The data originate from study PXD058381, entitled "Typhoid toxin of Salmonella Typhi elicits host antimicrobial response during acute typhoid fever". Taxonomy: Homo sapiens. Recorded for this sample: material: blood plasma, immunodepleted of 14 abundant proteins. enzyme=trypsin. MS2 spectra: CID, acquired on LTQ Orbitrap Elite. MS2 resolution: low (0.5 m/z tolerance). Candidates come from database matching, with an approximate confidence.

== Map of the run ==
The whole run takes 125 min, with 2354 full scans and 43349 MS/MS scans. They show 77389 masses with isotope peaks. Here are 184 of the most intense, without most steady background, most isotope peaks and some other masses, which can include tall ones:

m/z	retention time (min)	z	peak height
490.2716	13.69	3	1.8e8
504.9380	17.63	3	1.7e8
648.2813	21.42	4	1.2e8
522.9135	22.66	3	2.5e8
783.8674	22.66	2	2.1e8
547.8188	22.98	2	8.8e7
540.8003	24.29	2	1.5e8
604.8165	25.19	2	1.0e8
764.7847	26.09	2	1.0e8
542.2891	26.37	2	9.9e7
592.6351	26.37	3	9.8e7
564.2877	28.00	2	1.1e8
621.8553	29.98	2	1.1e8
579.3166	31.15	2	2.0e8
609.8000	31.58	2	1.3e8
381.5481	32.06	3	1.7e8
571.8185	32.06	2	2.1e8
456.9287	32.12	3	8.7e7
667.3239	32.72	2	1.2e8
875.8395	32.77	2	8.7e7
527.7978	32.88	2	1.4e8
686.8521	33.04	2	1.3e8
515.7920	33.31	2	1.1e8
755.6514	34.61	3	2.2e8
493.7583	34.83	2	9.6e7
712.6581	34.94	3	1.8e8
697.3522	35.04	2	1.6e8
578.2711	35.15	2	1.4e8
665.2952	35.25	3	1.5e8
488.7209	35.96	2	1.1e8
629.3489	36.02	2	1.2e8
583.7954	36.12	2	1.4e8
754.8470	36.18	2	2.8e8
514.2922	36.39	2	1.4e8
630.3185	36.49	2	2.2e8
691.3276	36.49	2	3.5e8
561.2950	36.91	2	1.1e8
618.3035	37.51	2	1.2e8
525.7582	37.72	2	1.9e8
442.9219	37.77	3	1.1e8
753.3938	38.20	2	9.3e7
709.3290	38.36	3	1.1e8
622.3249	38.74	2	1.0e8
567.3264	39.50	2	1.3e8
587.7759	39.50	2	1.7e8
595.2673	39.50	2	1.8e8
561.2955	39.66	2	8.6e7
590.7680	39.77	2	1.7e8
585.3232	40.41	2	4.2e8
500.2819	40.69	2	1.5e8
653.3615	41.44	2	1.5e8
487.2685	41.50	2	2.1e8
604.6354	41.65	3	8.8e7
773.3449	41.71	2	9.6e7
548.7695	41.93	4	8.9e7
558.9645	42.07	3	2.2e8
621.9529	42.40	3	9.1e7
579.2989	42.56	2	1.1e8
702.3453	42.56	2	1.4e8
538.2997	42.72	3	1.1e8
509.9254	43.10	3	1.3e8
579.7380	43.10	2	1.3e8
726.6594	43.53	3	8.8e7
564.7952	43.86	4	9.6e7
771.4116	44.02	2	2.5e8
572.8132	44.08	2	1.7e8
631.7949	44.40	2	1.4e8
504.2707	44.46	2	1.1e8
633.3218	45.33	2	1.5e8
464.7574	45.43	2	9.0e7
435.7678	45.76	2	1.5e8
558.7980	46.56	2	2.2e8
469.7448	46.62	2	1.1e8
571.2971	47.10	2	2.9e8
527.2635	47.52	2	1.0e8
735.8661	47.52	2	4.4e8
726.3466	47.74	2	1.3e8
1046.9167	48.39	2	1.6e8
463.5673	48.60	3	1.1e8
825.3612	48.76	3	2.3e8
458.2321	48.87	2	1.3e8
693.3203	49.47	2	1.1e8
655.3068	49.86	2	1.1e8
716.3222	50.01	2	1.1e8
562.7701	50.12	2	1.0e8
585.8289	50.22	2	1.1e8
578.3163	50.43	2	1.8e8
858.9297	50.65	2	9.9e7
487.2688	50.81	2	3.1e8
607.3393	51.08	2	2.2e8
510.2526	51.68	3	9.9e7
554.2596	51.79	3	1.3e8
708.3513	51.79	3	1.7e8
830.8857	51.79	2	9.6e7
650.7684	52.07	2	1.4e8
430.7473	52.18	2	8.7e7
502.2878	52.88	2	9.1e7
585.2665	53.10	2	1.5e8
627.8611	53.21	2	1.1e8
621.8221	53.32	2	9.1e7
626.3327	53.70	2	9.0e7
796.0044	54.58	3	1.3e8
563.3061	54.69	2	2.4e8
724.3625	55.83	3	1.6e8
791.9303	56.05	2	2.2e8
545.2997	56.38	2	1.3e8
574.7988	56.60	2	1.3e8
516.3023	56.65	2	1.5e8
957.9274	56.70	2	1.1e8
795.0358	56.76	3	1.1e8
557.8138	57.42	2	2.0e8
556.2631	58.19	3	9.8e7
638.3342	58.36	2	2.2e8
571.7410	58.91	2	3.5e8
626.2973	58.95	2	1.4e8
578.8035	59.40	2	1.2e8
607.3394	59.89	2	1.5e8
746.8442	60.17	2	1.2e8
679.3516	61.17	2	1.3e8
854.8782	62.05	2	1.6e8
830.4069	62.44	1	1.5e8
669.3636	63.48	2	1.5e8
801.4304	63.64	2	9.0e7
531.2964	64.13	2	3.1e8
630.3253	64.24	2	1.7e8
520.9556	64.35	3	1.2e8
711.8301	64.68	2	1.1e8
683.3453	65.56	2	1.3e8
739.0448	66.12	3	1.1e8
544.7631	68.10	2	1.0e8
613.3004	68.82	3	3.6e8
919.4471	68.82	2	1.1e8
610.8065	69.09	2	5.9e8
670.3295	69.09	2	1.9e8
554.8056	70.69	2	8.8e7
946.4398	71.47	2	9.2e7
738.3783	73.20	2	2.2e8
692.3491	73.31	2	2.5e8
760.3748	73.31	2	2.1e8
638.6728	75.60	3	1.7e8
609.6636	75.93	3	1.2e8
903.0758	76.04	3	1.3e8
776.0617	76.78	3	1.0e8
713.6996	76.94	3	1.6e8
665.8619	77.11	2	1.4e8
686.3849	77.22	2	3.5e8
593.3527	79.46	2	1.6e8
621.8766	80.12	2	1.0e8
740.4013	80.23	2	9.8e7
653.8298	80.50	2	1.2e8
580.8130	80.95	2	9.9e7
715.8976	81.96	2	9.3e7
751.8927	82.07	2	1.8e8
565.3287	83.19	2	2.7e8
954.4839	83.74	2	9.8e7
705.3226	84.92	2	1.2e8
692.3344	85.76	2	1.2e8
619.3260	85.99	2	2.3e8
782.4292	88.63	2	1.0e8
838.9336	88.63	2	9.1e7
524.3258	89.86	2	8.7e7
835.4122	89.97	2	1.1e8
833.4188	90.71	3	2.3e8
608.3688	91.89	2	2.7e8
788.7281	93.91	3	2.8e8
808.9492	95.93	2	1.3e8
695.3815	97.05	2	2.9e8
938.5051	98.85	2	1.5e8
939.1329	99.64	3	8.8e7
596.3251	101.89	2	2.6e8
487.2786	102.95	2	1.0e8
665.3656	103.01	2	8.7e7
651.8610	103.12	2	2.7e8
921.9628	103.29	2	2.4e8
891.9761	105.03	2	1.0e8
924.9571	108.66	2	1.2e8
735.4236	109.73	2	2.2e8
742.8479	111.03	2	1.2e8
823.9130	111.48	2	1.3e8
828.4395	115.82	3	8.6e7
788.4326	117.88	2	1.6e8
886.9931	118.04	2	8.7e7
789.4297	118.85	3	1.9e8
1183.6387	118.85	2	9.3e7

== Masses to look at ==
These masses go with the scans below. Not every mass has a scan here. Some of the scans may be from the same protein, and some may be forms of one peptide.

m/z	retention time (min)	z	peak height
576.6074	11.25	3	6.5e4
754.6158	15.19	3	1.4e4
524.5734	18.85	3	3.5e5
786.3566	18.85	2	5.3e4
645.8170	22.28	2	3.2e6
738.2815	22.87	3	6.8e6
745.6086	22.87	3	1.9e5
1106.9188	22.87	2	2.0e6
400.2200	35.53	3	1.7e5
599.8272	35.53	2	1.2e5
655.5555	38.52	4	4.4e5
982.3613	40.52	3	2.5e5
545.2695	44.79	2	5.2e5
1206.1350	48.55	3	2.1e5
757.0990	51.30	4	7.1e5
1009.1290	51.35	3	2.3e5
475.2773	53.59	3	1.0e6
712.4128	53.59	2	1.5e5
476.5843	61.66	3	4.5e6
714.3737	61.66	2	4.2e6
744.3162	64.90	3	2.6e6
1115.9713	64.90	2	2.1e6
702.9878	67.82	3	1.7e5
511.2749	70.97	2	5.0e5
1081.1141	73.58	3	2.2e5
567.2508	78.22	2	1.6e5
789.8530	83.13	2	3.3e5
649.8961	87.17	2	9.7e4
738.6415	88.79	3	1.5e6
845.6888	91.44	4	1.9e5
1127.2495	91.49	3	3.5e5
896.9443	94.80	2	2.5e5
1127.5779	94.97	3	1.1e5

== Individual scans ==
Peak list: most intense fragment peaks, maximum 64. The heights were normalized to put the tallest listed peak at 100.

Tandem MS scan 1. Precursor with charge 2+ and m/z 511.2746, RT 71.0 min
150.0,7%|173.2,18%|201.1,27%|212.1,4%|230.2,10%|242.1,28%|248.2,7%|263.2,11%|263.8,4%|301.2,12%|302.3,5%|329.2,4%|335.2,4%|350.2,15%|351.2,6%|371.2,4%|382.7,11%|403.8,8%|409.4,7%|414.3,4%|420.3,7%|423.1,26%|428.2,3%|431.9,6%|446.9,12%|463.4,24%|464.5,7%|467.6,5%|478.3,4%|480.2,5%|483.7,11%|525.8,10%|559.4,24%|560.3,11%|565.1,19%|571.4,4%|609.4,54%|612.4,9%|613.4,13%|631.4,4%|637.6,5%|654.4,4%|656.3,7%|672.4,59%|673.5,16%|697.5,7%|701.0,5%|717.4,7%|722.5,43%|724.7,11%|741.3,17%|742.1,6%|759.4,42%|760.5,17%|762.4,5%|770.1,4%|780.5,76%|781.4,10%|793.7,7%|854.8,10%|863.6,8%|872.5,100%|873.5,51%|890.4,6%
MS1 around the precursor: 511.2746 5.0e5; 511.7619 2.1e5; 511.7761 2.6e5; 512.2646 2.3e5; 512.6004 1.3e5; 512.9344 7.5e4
Best hit: LKEGMLSIM (prob. 99%)
Peak identities: 150.0 = y1+; 242.1 = b2+; 263.2 = y2+; 350.2 = y3+; 371.2 = b3+; 428.2 = b4+; 463.4 = y4+; 464.5 = y4+ 13C; 559.4 = b5+; 560.3 = b5+ 13C; 654.4 = b6-H2O+; 672.4 = b6+; 673.5 = b6+ 13C; 759.4 = b7+; 760.5 = b7+ 13C; 762.4 = y7-H2O+; 780.5 = y7+; 781.4 = y7+ 13C; 872.5 = b8+; 873.5 = b8+ 13C; 890.4 = y8-H2O+

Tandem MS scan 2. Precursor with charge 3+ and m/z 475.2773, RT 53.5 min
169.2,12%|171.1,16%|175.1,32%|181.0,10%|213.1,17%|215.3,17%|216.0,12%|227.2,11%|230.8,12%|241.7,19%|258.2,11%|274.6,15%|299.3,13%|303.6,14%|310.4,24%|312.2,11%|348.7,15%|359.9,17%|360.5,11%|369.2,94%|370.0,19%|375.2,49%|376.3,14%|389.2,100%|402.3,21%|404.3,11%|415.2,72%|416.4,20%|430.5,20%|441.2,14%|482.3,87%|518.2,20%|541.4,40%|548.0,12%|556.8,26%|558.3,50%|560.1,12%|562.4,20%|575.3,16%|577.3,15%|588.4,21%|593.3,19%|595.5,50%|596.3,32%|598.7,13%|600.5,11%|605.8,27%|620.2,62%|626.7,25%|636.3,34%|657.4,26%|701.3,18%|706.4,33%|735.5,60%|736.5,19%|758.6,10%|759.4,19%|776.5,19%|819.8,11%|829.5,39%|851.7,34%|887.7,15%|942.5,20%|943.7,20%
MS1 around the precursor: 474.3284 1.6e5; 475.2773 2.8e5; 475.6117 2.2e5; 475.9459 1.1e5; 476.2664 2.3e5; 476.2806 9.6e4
Best hit: [-17.0265]-QWALLTGLVGARR (prob. 95%)
Peak identities: 175.1 = y1+; 348.7 = b6++; 369.2 = b3+; 370.0 = b3+ 13C; 402.3 = y3+; 415.2 = y8++; 482.3 = b4+; 558.3 = y5+; 577.3 = b5-H2O+; 829.5 = y8+; 942.5 = y9+

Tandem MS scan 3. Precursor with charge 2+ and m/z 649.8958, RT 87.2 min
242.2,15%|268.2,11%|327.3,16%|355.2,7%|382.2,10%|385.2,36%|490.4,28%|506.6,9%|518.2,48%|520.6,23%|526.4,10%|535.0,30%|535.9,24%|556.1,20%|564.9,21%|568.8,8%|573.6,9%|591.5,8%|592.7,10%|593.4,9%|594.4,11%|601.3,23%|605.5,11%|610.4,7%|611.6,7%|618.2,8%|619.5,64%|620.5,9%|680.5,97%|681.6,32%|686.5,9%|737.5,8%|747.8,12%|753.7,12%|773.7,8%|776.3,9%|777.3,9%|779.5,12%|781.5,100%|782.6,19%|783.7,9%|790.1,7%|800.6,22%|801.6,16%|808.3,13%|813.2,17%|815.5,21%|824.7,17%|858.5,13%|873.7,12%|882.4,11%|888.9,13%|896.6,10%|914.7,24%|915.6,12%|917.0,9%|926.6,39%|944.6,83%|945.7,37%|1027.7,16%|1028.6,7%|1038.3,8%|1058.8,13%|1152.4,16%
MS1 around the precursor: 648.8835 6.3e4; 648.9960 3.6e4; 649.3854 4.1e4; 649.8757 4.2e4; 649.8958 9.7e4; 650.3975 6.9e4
Best hit: GLALYTPVVLPR (prob. 99%)
Peak identities: 242.2 = b3+; 327.3 = a4+; 355.2 = b4+; 385.2 = y3+; 490.4 = a5+; 518.2 = b5+; 564.9 = y10++; 591.5 = a6+; 619.5 = b6+; 620.5 = b6+ 13C; 680.5 = y6+; 681.6 = y6+ 13C; 781.5 = y7+; 782.6 = y7+ 13C; 815.5 = b8+; 896.6 = b9-H2O+; 914.7 = b9+; 915.6 = b9+ 13C; 944.6 = y8+; 945.7 = y8+ 13C; 1027.7 = b10+; 1028.6 = b10+ 13C

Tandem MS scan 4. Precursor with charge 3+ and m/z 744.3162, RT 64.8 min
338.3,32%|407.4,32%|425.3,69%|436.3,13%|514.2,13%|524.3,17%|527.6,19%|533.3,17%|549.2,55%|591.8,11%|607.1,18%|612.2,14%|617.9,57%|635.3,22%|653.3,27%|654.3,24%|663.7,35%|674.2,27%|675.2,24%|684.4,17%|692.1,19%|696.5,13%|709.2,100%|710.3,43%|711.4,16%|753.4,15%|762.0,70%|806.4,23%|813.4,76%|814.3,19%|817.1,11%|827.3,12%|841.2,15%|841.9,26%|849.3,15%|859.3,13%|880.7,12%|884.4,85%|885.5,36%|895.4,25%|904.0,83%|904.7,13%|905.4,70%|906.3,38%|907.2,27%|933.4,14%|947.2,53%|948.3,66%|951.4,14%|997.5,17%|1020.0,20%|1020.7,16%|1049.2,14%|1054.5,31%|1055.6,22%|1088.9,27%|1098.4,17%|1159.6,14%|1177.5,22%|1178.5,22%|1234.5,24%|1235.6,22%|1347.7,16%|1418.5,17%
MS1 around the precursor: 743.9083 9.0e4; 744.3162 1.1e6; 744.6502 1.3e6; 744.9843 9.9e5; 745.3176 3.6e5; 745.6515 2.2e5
Best hit: C[+57.0215]DC[+57.0215]IC[+57.0215]PVGSQGLAC[+57.0215]EVSYR (prob. 99%)
Peak identities: 338.3 = y2+; 407.4 = y6++; 425.3 = y3+; 524.3 = y4+; 549.2 = b4+; 591.8 = y10++; 617.9 = b11++; 635.3 = y11++ or y5-H2O+; 653.3 = y5+; 663.7 = y12++; 674.2 = b12++; 709.2 = b5+; 710.3 = b5+ 13C; 762.0 = y14++; 813.4 = y6+; 814.3 = y6+ 13C; 841.9 = y15++; 884.4 = y7+; 885.5 = y7+ 13C; 904.0 = b16++; 905.4 = b7+; 906.3 = b7+ 13C; 947.2 = b17++; 997.5 = y8+; 1020.0 = b18-H2O++; 1054.5 = y9+; 1055.6 = y9+ 13C; 1177.5 = b10+; 1234.5 = b11+; 1235.6 = b11+ 13C; 1347.7 = b12+; 1418.5 = b13+

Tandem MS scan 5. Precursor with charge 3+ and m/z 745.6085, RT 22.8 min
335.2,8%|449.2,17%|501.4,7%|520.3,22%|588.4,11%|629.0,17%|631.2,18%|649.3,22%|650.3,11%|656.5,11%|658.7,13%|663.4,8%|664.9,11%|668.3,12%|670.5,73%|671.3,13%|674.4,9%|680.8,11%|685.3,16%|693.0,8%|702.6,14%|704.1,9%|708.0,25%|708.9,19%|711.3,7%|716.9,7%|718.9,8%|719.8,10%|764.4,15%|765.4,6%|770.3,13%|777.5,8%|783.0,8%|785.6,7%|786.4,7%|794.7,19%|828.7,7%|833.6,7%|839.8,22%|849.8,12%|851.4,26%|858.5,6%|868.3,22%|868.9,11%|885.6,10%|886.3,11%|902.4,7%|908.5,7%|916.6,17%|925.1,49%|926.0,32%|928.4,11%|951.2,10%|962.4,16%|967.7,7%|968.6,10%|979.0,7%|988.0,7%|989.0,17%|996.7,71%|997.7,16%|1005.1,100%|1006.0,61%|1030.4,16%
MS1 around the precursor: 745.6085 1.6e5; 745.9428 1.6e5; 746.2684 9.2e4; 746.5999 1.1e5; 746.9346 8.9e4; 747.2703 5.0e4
Best hit: LLC[+57.0215]NGDNDC[+57.0215]GDQSDEANC[+57.0215]R + a sodium ion in place of a proton (+21.982 Da) (site open) (prob. 90%)
Peak identities: 335.2 = y2+; 449.2 = y3+; 501.4 = b4+; 520.3 = y4+; 629.0 = b11++; 649.3 = y5+; 650.3 = y5+ 13C; 656.5 = y11++; 693.0 = b12++; 764.4 = y6+; 765.4 = y6+ 13C; 851.4 = y7+; 858.5 = b15++; 925.1 = y16++; 951.2 = b17++; 962.4 = y8-NH3+; 1005.1 = y17++

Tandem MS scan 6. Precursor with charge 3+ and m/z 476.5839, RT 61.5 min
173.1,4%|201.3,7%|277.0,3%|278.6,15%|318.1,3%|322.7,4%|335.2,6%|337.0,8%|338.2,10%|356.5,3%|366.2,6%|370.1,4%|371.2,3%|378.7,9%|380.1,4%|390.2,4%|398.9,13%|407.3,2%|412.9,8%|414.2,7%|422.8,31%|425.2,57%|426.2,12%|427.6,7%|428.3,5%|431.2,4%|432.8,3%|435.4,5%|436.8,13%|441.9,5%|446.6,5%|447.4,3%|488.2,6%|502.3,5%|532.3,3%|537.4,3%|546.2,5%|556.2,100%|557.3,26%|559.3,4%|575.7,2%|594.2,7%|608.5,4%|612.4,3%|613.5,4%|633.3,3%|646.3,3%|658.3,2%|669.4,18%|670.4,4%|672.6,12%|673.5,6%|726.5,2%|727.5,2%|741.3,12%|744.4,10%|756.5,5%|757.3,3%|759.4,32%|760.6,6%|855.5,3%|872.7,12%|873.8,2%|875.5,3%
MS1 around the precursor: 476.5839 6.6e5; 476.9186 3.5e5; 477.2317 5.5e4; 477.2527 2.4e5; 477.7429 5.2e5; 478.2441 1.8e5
Against scan 1, the neutral mass is about 406.20 Da heavier. Shared peaks include that scan's b4+, b5+, b6+, b7+ and b8+. Moved by the same mass: scan 1's y1+ to 556.2 (y4+ here), y2+ to 669.4 (y5+ here), y3+ to 756.5 (y6+ here).
Best hit: LKEGMLSIMSYR (prob. 99%)
Peak identities: 278.6 = y4++; 337.0 = b6++; 338.2 = y2+; 378.7 = y6++; 425.2 = y3+; 426.2 = y3+ 13C; 428.3 = b4+; 435.4 = y7++; 436.8 = b8++; 502.3 = b9++; 556.2 = y4+; 557.3 = y4+ 13C; 559.3 = b5+; 669.4 = y5+; 670.4 = y5+ 13C; 672.6 = b6+; 673.5 = b6+ 13C; 756.5 = y6+; 757.3 = y6+ 13C; 759.4 = b7+; 872.7 = b8+; 873.8 = b8+ 13C

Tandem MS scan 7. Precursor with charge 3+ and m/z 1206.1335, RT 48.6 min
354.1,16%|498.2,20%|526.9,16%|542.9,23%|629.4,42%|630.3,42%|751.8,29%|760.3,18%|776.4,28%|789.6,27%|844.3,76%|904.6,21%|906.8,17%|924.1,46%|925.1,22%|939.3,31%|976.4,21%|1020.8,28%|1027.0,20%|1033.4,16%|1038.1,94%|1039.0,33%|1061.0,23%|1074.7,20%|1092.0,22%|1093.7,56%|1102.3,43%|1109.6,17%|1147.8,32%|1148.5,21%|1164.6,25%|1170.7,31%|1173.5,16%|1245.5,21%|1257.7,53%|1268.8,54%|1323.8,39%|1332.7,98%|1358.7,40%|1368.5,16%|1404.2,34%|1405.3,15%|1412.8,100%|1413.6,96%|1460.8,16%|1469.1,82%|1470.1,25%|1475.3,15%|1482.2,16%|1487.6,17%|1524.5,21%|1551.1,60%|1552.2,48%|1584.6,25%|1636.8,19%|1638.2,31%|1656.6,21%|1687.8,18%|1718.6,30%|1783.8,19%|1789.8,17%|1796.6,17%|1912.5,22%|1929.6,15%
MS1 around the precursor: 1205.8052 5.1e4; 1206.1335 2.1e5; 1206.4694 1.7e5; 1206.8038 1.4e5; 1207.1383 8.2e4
Best hit: LDDGDYLC[+57.0215]EDGC[+57.0215]QNNC[+57.0215]PAC[+57.0215]TPGQAQHYEGDR as its M+1 isotope (prob. 40%) / LDDGDYLC[+57.0215]EDGC[+57.0215]QNN[+0.9840]C[+57.0215]PAC[+57.0215]TPGQAQHYEGDR (prob. 15%) / LDDGDYLC[+57.0215]EDGC[+57.0215]QN[+0.9840]NC[+57.0215]PAC[+57.0215]TPGQAQHYEGDR (prob. 10%) / LDDGDYLC[+57.0215]EDGC[+57.0215]Q[+0.9840]NNC[+57.0215]PAC[+57.0215]TPGQAQHYEGDR (prob. 10%) / another sequence or form (prob. 25%)
Peak identities under the best match: 498.2 = b5-H2O+; 629.4 = y11++; 760.3 = y13++; 776.4 = y6+; 844.3 = y15++; 904.6 = y7+; 924.1 = y16++; 1038.1 = y18++; 1102.3 = y19++; 1257.7 = y11+; 1332.7 = y23++; 1358.7 = y12+; 1412.8 = y24++; 1413.6 = b12+; 1469.1 = y25++; 1524.5 = b13-NH3+; 1551.1 = y26++; 1636.8 = y28++; 1929.6 = b16+

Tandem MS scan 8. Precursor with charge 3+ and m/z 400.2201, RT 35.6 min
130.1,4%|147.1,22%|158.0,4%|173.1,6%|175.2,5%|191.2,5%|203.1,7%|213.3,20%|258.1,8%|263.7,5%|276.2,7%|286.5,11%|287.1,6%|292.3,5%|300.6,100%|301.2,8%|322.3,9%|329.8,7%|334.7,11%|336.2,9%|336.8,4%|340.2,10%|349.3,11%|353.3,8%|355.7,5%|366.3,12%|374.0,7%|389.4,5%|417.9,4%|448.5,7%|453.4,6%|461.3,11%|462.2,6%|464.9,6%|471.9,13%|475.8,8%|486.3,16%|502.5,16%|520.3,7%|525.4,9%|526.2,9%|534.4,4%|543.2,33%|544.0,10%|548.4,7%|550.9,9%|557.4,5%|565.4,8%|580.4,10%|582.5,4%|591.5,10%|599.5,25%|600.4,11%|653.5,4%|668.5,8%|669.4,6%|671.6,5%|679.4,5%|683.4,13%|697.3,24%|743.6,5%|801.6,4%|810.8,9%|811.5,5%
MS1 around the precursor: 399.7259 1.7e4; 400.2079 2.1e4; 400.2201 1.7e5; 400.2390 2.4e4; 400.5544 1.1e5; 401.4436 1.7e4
Best hit: IFHSDPLIEK (prob. 99%)
Peak identities: 147.1 = y1+; 276.2 = y2+; 300.6 = y5++; 389.4 = y3+; 502.5 = y4+; 543.2 = y9++; 599.5 = y5+; 679.4 = b6-H2O+; 697.3 = b6+; 801.6 = y7+

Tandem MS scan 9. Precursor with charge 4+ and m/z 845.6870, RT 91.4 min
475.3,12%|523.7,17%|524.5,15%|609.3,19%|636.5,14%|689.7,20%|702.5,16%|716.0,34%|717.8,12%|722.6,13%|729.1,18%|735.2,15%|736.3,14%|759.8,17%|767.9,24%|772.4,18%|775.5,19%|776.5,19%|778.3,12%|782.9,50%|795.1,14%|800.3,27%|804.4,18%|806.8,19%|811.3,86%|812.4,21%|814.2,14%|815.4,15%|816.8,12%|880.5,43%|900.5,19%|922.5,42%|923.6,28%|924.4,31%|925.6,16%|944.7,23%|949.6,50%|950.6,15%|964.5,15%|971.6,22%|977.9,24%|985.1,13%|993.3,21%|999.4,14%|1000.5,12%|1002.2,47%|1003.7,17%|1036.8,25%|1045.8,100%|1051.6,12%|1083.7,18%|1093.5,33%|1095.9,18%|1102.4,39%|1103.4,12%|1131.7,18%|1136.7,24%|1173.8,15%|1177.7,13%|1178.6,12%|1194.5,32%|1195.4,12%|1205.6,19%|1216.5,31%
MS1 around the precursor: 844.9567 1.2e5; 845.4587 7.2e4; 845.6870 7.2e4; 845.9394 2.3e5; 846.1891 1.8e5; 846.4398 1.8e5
Best hit: VPNQGIIINPMLSDETNIC[+57.0215]NGKPVDGLTTLR (prob. 90%)
Peak identities: 609.3 = b6+; 716.0 = y13++; 722.6 = b7+; 775.5 = y7+; 811.3 = b15++ or y22+++; 944.7 = y17++; 949.6 = b9+; 950.6 = b9+ 13C; 971.6 = y9+; 1002.2 = y18++; 1045.8 = y19++; 1102.4 = y20++; 1177.7 = b11+; 1178.6 = b11+ 13C; 1216.5 = y22++

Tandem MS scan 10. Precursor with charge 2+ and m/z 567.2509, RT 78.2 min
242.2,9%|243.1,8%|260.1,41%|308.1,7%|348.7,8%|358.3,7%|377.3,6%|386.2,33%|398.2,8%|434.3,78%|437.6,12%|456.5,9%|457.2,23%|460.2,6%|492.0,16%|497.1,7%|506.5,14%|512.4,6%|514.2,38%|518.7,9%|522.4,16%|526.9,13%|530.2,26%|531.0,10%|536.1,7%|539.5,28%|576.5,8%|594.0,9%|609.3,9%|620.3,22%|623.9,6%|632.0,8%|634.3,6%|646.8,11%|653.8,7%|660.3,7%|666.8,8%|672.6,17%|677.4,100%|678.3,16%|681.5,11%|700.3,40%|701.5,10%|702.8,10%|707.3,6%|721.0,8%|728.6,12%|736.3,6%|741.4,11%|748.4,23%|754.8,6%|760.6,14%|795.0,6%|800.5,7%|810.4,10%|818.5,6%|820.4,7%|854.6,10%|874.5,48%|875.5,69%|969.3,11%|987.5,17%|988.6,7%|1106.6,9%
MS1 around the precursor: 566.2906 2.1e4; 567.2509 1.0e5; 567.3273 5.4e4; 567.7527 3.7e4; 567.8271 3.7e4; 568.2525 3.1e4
Best hit: C[+39.9949]EIAGWGETK (prob. 70%) / another sequence or form (prob. 30%)
Peak identities: 358.3 = a3+; 377.3 = y3+; 386.2 = b3+; 434.3 = y4+; 457.2 = b4+; 514.2 = b5+; 620.3 = y5+; 660.3 = y6-NH3+; 677.4 = y6+; 678.3 = y6+ 13C; 700.3 = b6+; 748.4 = y7+; 987.5 = b9+; 988.6 = b9+ 13C

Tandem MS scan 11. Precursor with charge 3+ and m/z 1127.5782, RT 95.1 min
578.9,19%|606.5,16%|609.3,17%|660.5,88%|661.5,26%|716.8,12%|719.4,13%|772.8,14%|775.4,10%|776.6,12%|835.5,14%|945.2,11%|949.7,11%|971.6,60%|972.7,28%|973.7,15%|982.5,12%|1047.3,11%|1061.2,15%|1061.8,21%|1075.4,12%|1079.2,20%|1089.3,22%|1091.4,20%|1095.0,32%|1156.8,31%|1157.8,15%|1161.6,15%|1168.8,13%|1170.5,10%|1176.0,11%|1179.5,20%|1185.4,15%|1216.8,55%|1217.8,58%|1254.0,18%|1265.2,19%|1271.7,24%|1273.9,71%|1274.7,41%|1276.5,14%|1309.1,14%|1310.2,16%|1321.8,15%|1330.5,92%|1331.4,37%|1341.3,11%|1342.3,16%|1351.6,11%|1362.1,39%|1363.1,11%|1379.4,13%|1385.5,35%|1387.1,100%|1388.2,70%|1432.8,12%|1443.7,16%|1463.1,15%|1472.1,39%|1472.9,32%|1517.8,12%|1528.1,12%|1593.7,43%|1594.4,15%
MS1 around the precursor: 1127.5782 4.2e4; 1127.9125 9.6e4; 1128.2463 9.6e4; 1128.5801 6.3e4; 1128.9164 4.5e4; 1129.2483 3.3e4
Best hit: VPNQGIIINPMLSDETNIC[+57.0215]N[+0.9840]GKPVDGLTTLR (prob. 40%) / another sequence or form (prob. 60%)
Peak identities: 578.9 = y11++; 609.3 = b6+; 660.5 = y6+; 661.5 = y6+ 13C; 775.4 = y7+; 835.5 = b8+; 945.2 = y17++; 949.7 = b9+; 971.6 = y9+; 972.7 = y9+ 13C; 1095.0 = y30+++; 1156.8 = y11+; 1157.8 = y11+ 13C; 1216.8 = y22++; 1254.0 = b23++; 1271.7 = y12+; 1273.9 = y23++; 1330.5 = y24++; 1387.1 = y25++; 1472.1 = y27++

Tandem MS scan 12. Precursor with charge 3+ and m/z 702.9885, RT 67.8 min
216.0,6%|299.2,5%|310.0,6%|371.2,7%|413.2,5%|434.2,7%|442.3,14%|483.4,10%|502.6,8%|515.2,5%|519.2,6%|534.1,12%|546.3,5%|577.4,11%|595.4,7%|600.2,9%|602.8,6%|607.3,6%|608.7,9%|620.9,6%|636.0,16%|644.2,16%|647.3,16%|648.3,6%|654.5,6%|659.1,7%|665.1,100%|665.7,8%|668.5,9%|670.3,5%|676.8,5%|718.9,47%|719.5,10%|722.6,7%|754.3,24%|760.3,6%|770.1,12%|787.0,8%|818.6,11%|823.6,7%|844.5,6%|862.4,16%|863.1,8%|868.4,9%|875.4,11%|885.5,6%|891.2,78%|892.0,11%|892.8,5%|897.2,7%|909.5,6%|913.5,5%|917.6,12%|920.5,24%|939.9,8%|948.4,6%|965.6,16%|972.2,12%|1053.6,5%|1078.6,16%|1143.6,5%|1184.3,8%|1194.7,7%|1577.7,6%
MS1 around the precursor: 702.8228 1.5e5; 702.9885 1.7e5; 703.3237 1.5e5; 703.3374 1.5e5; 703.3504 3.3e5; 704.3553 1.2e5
Best hit: NPDGSEAPWC[+57.0215]FTLRPGM[+15.9949]R (prob. 90%)
Peak identities: 299.2 = a3+; 310.0 = b3-NH3+; 546.3 = y13+++; 577.4 = y9++; 600.2 = b6+; 665.1 = y17+++; 670.3 = y10++; 718.9 = y11++; 754.3 = y12++; 862.4 = y14++; 891.2 = y15++; 948.4 = y16++

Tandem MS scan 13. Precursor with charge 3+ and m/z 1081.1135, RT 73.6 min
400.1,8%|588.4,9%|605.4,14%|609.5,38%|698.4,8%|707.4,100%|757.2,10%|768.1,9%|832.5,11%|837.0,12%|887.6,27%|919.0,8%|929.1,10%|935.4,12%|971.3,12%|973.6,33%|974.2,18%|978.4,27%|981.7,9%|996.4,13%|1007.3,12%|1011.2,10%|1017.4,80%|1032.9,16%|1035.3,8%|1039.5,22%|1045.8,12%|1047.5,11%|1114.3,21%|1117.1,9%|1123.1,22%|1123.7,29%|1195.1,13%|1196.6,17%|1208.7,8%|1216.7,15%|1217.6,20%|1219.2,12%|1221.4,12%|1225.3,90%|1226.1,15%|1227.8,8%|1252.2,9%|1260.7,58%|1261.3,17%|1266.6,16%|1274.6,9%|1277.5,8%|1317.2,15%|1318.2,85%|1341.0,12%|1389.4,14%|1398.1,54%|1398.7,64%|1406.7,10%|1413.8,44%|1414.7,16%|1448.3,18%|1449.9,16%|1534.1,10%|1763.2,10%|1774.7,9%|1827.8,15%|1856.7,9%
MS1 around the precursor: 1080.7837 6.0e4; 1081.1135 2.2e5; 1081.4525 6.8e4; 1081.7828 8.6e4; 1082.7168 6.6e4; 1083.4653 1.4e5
Best hit: EGC[+57.0215]VC[+57.0215]DAGFVLSGDTC[+57.0215]VPVGQC[+57.0215]GC[+57.0215]LHDDR as its M+1 isotope (prob. 90%)
Peak identities: 609.5 = y10++; 707.4 = y12++; 757.2 = y13++; 837.0 = y14++; 887.6 = y15++; 973.6 = y17++; 978.4 = b9-H2O+; 996.4 = b9+; 1017.4 = y18++; 1123.1 = y20++; 1196.6 = y21++; 1208.7 = b11+; 1217.6 = y10+; 1225.3 = y22++; 1260.7 = y23++; 1277.5 = b12-H2O+; 1318.2 = y24++; 1398.1 = y25++; 1413.8 = y12+; 1414.7 = y12+ 13C; 1534.1 = b28++; 1827.8 = b17+

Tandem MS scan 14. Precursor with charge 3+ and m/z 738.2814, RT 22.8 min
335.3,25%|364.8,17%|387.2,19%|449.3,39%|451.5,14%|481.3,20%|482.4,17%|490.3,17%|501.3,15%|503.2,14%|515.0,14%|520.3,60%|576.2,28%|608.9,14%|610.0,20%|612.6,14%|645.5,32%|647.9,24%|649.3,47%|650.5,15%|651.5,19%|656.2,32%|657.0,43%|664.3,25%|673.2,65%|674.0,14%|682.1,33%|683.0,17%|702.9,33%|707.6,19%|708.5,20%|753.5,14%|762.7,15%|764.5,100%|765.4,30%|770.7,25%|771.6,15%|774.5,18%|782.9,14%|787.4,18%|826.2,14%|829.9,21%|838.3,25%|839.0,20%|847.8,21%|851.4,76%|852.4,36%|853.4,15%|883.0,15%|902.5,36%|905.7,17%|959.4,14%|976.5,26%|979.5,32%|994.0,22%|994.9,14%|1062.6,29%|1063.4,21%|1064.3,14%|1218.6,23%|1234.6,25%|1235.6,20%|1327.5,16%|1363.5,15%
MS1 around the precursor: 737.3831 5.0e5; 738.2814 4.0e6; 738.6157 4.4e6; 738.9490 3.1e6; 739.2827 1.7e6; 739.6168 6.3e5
Compared with scan 5, this peptide measures about 21.98 Da lighter. Recurring here: that scan's b4+, y2+, y3+, y4+, y5+, y6+, y7+ and y11++. Shifted by that mass, divided by the ion's charge: scan 5's b12++ to 682.1, y17++ to 994.0.
Best hit: LLC[+57.0215]NGDNDC[+57.0215]GDQSDEANC[+57.0215]R (prob. 99%)
Peak identities: 335.3 = y2+; 387.2 = b3+; 449.3 = y3+; 490.3 = y8++; 501.3 = b4+; 520.3 = y4+; 576.2 = y10++; 608.9 = b11-H2O++; 649.3 = y5+; 656.2 = y11++; 673.2 = b12-H2O++ or b6+; 682.1 = b12++; 764.5 = y6+; 765.4 = y6+ 13C; 770.7 = y13++; 782.9 = b14++; 787.4 = b7+; 847.8 = b15++ or y15-H2O++; 851.4 = y7+; 852.4 = y7+ 13C; 883.0 = b16++; 902.5 = b8+; 979.5 = y8+; 994.0 = y17++; 1062.6 = b9+; 1063.4 = b9+ 13C; 1234.6 = b11+; 1235.6 = b11+ 13C

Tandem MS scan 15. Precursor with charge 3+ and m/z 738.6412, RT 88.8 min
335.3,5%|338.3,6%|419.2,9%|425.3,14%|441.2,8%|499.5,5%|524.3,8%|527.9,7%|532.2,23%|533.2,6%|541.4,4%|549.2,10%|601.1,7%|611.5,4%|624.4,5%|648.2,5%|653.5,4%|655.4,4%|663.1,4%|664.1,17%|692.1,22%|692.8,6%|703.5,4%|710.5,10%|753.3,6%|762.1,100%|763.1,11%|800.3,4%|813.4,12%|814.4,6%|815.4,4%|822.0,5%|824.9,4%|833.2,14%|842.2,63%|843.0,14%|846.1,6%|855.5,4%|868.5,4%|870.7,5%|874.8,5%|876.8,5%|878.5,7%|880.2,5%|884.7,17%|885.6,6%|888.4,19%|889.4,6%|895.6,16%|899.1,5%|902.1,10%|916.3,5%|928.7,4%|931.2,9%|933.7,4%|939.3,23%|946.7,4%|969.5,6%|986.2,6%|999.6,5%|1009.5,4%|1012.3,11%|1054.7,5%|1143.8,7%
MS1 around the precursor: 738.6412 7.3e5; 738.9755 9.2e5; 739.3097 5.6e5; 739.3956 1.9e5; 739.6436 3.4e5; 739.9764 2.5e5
Best hit: unidentified

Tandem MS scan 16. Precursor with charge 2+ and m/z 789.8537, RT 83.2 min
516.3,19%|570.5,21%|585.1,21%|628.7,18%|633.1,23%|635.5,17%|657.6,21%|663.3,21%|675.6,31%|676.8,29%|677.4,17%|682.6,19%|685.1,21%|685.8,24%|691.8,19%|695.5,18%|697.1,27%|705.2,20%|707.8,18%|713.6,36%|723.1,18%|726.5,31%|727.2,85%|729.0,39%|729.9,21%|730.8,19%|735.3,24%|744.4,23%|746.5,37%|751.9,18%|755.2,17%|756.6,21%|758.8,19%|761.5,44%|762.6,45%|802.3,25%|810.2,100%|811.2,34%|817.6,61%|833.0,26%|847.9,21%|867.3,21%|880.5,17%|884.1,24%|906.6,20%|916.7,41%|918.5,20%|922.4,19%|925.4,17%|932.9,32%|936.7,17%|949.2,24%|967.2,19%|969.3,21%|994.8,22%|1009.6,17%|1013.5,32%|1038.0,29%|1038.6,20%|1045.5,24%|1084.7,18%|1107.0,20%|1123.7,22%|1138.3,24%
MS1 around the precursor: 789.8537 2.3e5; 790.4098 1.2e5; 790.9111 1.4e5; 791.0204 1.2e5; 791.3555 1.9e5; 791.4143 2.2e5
Best hit: [+27.9949]-TSTSEEVC[+57.0215]SFYLK (prob. 30%) / another sequence or form (prob. 70%)
Peak identities: 516.3 = b5-H2O+; 570.5 = y4+; 657.6 = y5+; 663.3 = b6+; 744.4 = b7-H2O+; 762.6 = b7+; 817.6 = y6+; 916.7 = y7+; 922.4 = b8+; 1009.6 = b9+; 1045.5 = y8+

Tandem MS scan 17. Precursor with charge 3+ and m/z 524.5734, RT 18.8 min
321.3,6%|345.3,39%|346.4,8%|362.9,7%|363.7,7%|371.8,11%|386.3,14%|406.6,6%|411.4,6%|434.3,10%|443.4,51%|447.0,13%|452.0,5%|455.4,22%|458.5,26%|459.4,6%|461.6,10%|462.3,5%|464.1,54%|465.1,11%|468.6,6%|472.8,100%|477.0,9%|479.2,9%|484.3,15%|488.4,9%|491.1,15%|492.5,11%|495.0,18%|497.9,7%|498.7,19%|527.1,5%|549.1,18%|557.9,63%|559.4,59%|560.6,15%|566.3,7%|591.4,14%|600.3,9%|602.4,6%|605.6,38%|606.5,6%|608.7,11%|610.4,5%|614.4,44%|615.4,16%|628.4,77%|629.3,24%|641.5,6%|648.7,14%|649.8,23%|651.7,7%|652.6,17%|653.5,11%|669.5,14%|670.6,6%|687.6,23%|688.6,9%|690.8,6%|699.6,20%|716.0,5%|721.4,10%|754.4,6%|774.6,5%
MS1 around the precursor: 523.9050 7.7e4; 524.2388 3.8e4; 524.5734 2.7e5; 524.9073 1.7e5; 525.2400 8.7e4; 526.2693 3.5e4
Best hit: NHSC[+57.0215]EPC[+57.0215]QTLAVR (prob. 99%)
Peak identities: 321.3 = b3-H2O+; 345.3 = y3+; 443.4 = b7++; 458.5 = y4+; 459.4 = y4+ 13C; 472.8 = y8++; 557.9 = b9++; 559.4 = y5+; 560.6 = y5+ 13C; 614.4 = b10++; 628.4 = b5+; 629.3 = b5+ 13C; 649.8 = b11++; 687.6 = y6+; 688.6 = y6+ 13C; 699.6 = b12++

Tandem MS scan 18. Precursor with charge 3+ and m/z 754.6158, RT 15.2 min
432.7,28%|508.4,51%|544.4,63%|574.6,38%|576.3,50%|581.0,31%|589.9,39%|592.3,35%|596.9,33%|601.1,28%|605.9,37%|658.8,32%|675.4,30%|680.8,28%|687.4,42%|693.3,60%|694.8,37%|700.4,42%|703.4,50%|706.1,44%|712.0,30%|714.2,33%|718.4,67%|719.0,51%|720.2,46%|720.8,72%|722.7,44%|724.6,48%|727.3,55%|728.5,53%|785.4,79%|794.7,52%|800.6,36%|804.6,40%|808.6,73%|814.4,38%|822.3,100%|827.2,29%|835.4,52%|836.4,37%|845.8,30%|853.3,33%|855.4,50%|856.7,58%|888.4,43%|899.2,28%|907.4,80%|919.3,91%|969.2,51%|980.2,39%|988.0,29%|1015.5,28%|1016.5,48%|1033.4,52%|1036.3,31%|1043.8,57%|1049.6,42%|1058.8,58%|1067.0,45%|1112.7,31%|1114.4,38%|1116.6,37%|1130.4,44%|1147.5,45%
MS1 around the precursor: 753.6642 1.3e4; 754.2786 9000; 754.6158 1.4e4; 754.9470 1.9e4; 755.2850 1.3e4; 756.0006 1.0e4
Best hit: KC[+57.0215]C[+57.0215]YDGAC[+57.0215]VN[-17.0265]NDETC[+57.0215]EQR (prob. 50%) / KC[+57.0215]C[+57.0215]YDGAC[+57.0215]VNN[-17.0265]DETC[+57.0215]EQR (prob. 25%) / another sequence or form (prob. 25%)
Peak identities under the best match: 574.6 = y9++; 592.3 = y4+; 693.3 = y5+; 720.8 = b12++; 727.3 = b5+; 785.4 = b13++; 822.3 = y6+; 855.4 = b7+; 899.2 = y15-NH3++; 907.4 = y15++; 1015.5 = b8+; 1114.4 = b9+

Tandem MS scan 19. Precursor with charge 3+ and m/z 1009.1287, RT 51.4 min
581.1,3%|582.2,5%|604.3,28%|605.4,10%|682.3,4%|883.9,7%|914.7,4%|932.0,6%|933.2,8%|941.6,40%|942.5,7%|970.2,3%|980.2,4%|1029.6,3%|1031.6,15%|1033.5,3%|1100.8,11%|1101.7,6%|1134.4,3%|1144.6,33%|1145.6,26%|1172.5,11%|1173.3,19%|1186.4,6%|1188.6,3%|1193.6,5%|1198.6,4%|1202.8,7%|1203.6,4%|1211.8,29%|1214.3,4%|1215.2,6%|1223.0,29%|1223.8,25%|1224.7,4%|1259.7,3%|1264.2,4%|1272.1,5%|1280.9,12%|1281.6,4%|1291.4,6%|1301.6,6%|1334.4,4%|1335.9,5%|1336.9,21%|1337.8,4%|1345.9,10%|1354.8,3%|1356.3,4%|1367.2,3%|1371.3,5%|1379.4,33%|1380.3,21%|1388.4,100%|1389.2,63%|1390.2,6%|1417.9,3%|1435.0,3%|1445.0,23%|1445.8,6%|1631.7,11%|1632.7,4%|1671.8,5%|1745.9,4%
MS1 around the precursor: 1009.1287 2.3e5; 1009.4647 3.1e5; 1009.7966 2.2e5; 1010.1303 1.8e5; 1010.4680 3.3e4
Best hit: HLSQDTGSPSGMRPWEDLPSQDTGSPSR (prob. 99%)
Peak identities: 581.1 = b5+; 604.3 = y6+; 605.4 = y6+ 13C; 682.3 = b6+; 914.7 = y16++; 941.6 = b17++; 980.2 = y17++; 1031.6 = y10+; 1100.8 = y20++; 1144.6 = y11+; 1145.6 = y11+ 13C; 1172.5 = y22++; 1198.6 = b12+; 1211.8 = b22++; 1223.0 = y23++; 1259.7 = y12+; 1280.9 = y24++; 1354.8 = b13+; 1388.4 = y26++ or y13+; 1445.0 = y27++; 1671.8 = y15+

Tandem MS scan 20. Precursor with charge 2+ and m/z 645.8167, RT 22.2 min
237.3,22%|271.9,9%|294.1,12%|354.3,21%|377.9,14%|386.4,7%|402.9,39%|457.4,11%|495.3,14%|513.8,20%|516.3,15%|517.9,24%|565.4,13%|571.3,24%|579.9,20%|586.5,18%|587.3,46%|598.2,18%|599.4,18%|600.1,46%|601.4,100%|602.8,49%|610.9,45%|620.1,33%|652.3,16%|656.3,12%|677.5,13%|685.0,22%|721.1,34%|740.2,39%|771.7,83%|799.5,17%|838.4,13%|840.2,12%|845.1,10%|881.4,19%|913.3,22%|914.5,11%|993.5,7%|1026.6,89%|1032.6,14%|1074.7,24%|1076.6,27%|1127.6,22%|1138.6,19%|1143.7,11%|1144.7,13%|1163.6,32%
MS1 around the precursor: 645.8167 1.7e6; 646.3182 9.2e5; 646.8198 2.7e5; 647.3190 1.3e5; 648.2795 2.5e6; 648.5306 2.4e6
Best hit: YTLNNVHAC[+57.0215]AK (prob. 99%)
Peak identities: 377.9 = y3+ or b3+; 457.4 = y8++ or b8++; 513.8 = y9++; 799.5 = y7+; 913.3 = y8+ or b8+; 1026.6 = y9+; 1127.6 = y10+

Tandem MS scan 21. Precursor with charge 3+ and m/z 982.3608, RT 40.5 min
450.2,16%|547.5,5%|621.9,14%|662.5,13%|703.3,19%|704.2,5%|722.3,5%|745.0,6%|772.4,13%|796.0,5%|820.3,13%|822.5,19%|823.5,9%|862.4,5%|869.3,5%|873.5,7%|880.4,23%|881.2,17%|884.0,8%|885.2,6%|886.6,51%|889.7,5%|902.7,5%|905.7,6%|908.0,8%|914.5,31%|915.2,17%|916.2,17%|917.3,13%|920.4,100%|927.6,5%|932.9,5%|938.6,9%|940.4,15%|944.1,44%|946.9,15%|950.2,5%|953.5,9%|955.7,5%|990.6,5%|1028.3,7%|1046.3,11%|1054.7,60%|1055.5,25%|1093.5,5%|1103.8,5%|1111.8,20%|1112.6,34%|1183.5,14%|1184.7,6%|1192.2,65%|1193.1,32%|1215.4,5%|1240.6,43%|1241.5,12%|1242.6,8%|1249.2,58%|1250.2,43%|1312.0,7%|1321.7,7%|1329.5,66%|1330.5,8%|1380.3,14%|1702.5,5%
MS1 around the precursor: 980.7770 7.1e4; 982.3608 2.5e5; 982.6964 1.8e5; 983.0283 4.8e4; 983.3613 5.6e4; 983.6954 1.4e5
Best hit: DATC[+57.0215]NC[+57.0215]DYNC[+57.0215]QHYMEC[+57.0215]C[+57.0215]PDFKR as its M+1 isotope (prob. 30%) / DATC[+57.0215]NC[+57.0215]DYN[+0.9840]C[+57.0215]QHYMEC[+57.0215]C[+57.0215]PDFKR (prob. 25%) / DATC[+57.0215]NC[+57.0215]DYNC[+57.0215]Q[+0.9840]HYMEC[+57.0215]C[+57.0215]PDFKR (prob. 15%) / another sequence or form (prob. 30%)
Peak identities under the best match: 450.2 = y3+; 547.5 = y4-H2O+; 621.9 = y9++; 662.5 = y5+; 703.3 = y10++ or y15+++; 722.3 = b6+; 820.3 = b7-NH3+; 822.5 = y6+; 823.5 = y6+ 13C; 886.6 = y19+++; 916.2 = y13++; 920.4 = y20+++; 944.1 = y21+++; 1054.7 = y15++; 1093.5 = y8-H2O+; 1111.8 = y8+ or y16++; 1192.2 = y17++; 1249.2 = y18++; 1321.7 = b20++

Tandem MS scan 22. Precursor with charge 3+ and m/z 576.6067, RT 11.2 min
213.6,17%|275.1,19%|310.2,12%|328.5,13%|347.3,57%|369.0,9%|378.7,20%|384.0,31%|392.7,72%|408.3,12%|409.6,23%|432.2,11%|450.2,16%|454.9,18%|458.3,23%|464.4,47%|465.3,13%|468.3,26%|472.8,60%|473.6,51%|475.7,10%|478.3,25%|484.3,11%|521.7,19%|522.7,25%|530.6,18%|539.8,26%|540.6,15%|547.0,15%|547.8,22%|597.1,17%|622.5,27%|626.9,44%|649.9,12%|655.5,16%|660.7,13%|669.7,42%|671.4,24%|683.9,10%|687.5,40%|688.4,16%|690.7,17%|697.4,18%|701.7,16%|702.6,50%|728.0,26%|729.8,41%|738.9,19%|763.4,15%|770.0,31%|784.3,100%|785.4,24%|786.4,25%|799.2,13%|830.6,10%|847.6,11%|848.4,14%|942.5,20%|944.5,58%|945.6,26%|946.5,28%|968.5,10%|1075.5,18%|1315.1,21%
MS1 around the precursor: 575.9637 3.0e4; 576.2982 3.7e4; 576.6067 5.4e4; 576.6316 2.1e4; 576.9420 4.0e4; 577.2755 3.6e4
Against scan 17, the neutral mass is about 156.10 Da heavier. Shared peaks include that scan's y4+, y6+ and y8++. Shifted by that mass, divided by the ion's charge: scan 17's b5+ to 784.3 (b6+ here), b7++ to 521.7 (b8++ here), b11++ to 728.0 (b12++ here).
Best hit: RNHSC[+57.0215]EPC[+57.0215]QTLAVR (prob. 99%)
Peak identities: 328.5 = b5++; 392.7 = b6++; 408.3 = b3+; 432.2 = b7-H2O++; 458.3 = y4+; 472.8 = y8++; 478.3 = b4-NH3+; 521.7 = b8++; 626.9 = b10-H2O++; 660.7 = y11++; 687.5 = y6+; 688.4 = y6+ 13C; 728.0 = b12++; 729.8 = y12++; 784.3 = b6+; 785.4 = b6+ 13C; 786.4 = y13++; 847.6 = y7+; 944.5 = y8+; 945.6 = y8+ 13C

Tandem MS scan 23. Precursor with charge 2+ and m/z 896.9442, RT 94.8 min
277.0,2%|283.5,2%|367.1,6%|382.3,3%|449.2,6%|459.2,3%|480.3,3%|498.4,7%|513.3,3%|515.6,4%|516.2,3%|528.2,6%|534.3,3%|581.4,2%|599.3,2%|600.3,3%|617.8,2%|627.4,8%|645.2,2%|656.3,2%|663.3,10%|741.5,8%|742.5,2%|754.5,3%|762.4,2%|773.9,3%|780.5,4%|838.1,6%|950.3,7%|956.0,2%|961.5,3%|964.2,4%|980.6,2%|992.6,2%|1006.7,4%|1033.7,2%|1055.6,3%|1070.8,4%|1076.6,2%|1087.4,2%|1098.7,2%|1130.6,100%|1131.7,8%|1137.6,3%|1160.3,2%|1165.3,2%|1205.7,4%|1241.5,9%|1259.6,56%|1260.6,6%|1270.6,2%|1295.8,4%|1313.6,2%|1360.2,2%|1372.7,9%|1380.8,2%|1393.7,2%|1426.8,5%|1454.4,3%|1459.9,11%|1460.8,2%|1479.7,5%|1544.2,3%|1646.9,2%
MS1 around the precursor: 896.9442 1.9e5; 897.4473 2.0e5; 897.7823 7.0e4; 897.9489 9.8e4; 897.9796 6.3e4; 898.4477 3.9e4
Best hit: FSVSIEPEYNFIGYK (prob. 99%)
Peak identities: 367.1 = y3+; 480.3 = y4+; 516.2 = b5-H2O+; 534.3 = b5+; 627.4 = y5+; 645.2 = b6-H2O+; 663.3 = b6+; 741.5 = y6+; 1130.6 = y9+; 1131.7 = y9+ 13C; 1241.5 = y10-H2O+; 1259.6 = y10+; 1260.6 = y10+ 13C; 1295.8 = b11-H2O+; 1313.6 = b11+; 1372.7 = y11+; 1426.8 = b12+; 1459.9 = y12+; 1460.8 = y12+ 13C; 1646.9 = b14+

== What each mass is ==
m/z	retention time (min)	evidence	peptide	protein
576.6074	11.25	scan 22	RNHSC[+57.0215]EPC[+57.0215]QTLAVR	F12
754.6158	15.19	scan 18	KC[+57.0215]C[+57.0215]YDGAC[+57.0215]VN[-17.0265]NDETC[+57.0215]EQR (only a guess)	C5, if the peptide is right
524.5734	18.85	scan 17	NHSC[+57.0215]EPC[+57.0215]QTLAVR	F12
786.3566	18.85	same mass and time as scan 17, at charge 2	NHSC[+57.0215]EPC[+57.0215]QTLAVR	F12
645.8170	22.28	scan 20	YTLNNVHAC[+57.0215]AK	C8B
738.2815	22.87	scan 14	LLC[+57.0215]NGDNDC[+57.0215]GDQSDEANC[+57.0215]R	C8B
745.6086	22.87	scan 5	LLC[+57.0215]NGDNDC[+57.0215]GDQSDEANC[+57.0215]R with a sodium ion in place of a proton (+21.982 Da) (unlocalised)	C8B
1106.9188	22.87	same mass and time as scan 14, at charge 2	LLC[+57.0215]NGDNDC[+57.0215]GDQSDEANC[+57.0215]R	C8B
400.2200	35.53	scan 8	IFHSDPLIEK	C5
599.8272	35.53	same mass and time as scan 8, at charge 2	IFHSDPLIEK	C5
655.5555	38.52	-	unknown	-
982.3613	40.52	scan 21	DATC[+57.0215]NC[+57.0215]DYNC[+57.0215]QHYMEC[+57.0215]C[+57.0215]PDFKR as its M+1 isotope (only a guess)	PRG4, if the peptide is right
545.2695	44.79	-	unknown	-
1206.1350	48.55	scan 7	LDDGDYLC[+57.0215]EDGC[+57.0215]QNNC[+57.0215]PAC[+57.0215]TPGQAQHYEGDR as its M+1 isotope (only a guess)	FCGBP, if the peptide is right
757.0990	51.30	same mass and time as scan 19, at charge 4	HLSQDTGSPSGMRPWEDLPSQDTGSPSR	F5
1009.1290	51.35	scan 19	HLSQDTGSPSGMRPWEDLPSQDTGSPSR	F5
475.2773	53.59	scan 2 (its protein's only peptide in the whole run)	[-17.0265]-QWALLTGLVGARR	SPTBN4 (rests on one peptide)
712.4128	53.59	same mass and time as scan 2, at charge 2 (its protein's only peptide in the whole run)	[-17.0265]-QWALLTGLVGARR	SPTBN4 (rests on one peptide)
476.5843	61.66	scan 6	LKEGMLSIMSYR	C5
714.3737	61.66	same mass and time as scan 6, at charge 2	LKEGMLSIMSYR	C5
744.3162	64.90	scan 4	C[+57.0215]DC[+57.0215]IC[+57.0215]PVGSQGLAC[+57.0215]EVSYR	C8B
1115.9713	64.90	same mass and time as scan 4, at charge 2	C[+57.0215]DC[+57.0215]IC[+57.0215]PVGSQGLAC[+57.0215]EVSYR	C8B
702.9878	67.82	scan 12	NPDGSEAPWC[+57.0215]FTLRPGM[+15.9949]R	MST1
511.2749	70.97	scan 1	LKEGMLSIM	C5
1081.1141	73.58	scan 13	EGC[+57.0215]VC[+57.0215]DAGFVLSGDTC[+57.0215]VPVGQC[+57.0215]GC[+57.0215]LHDDR as its M+1 isotope	FCGBP
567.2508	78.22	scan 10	C[+39.9949]EIAGWGETK (uncertain)	MST1 (or a close relative), if the peptide is right
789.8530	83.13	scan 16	[+27.9949]-TSTSEEVC[+57.0215]SFYLK (only a guess)	C5, if the peptide is right
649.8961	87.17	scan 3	GLALYTPVVLPR	AGT
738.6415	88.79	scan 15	unknown	-
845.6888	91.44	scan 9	VPNQGIIINPMLSDETNIC[+57.0215]NGKPVDGLTTLR	PRG4
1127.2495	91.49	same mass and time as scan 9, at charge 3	VPNQGIIINPMLSDETNIC[+57.0215]NGKPVDGLTTLR	PRG4
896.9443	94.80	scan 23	FSVSIEPEYNFIGYK	C5
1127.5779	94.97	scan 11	VPNQGIIINPMLSDETNIC[+57.0215]N[+0.9840]GKPVDGLTTLR (only a guess)	PRG4, if the peptide is right

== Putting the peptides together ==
- Scans 1, 6, 8 and 23: 4 peptides of Complement C5 (C5, P01031). These scans cover residues 227-241, 1033-1042 and 1049-1060 of its 1676 residues. Scans 16 and 18 may belong here too.
- Scans 4, 5, 14 and 20: 3 peptides of Complement component C8 beta chain (C8B, P07358). These scans cover residues 138-156, 370-380 and 521-539 of its 591 residues.
- Scans 17 and 22: 2 peptides of Coagulation factor XII (F12, P00748). These scans cover residues 432-445 of its 615 residues.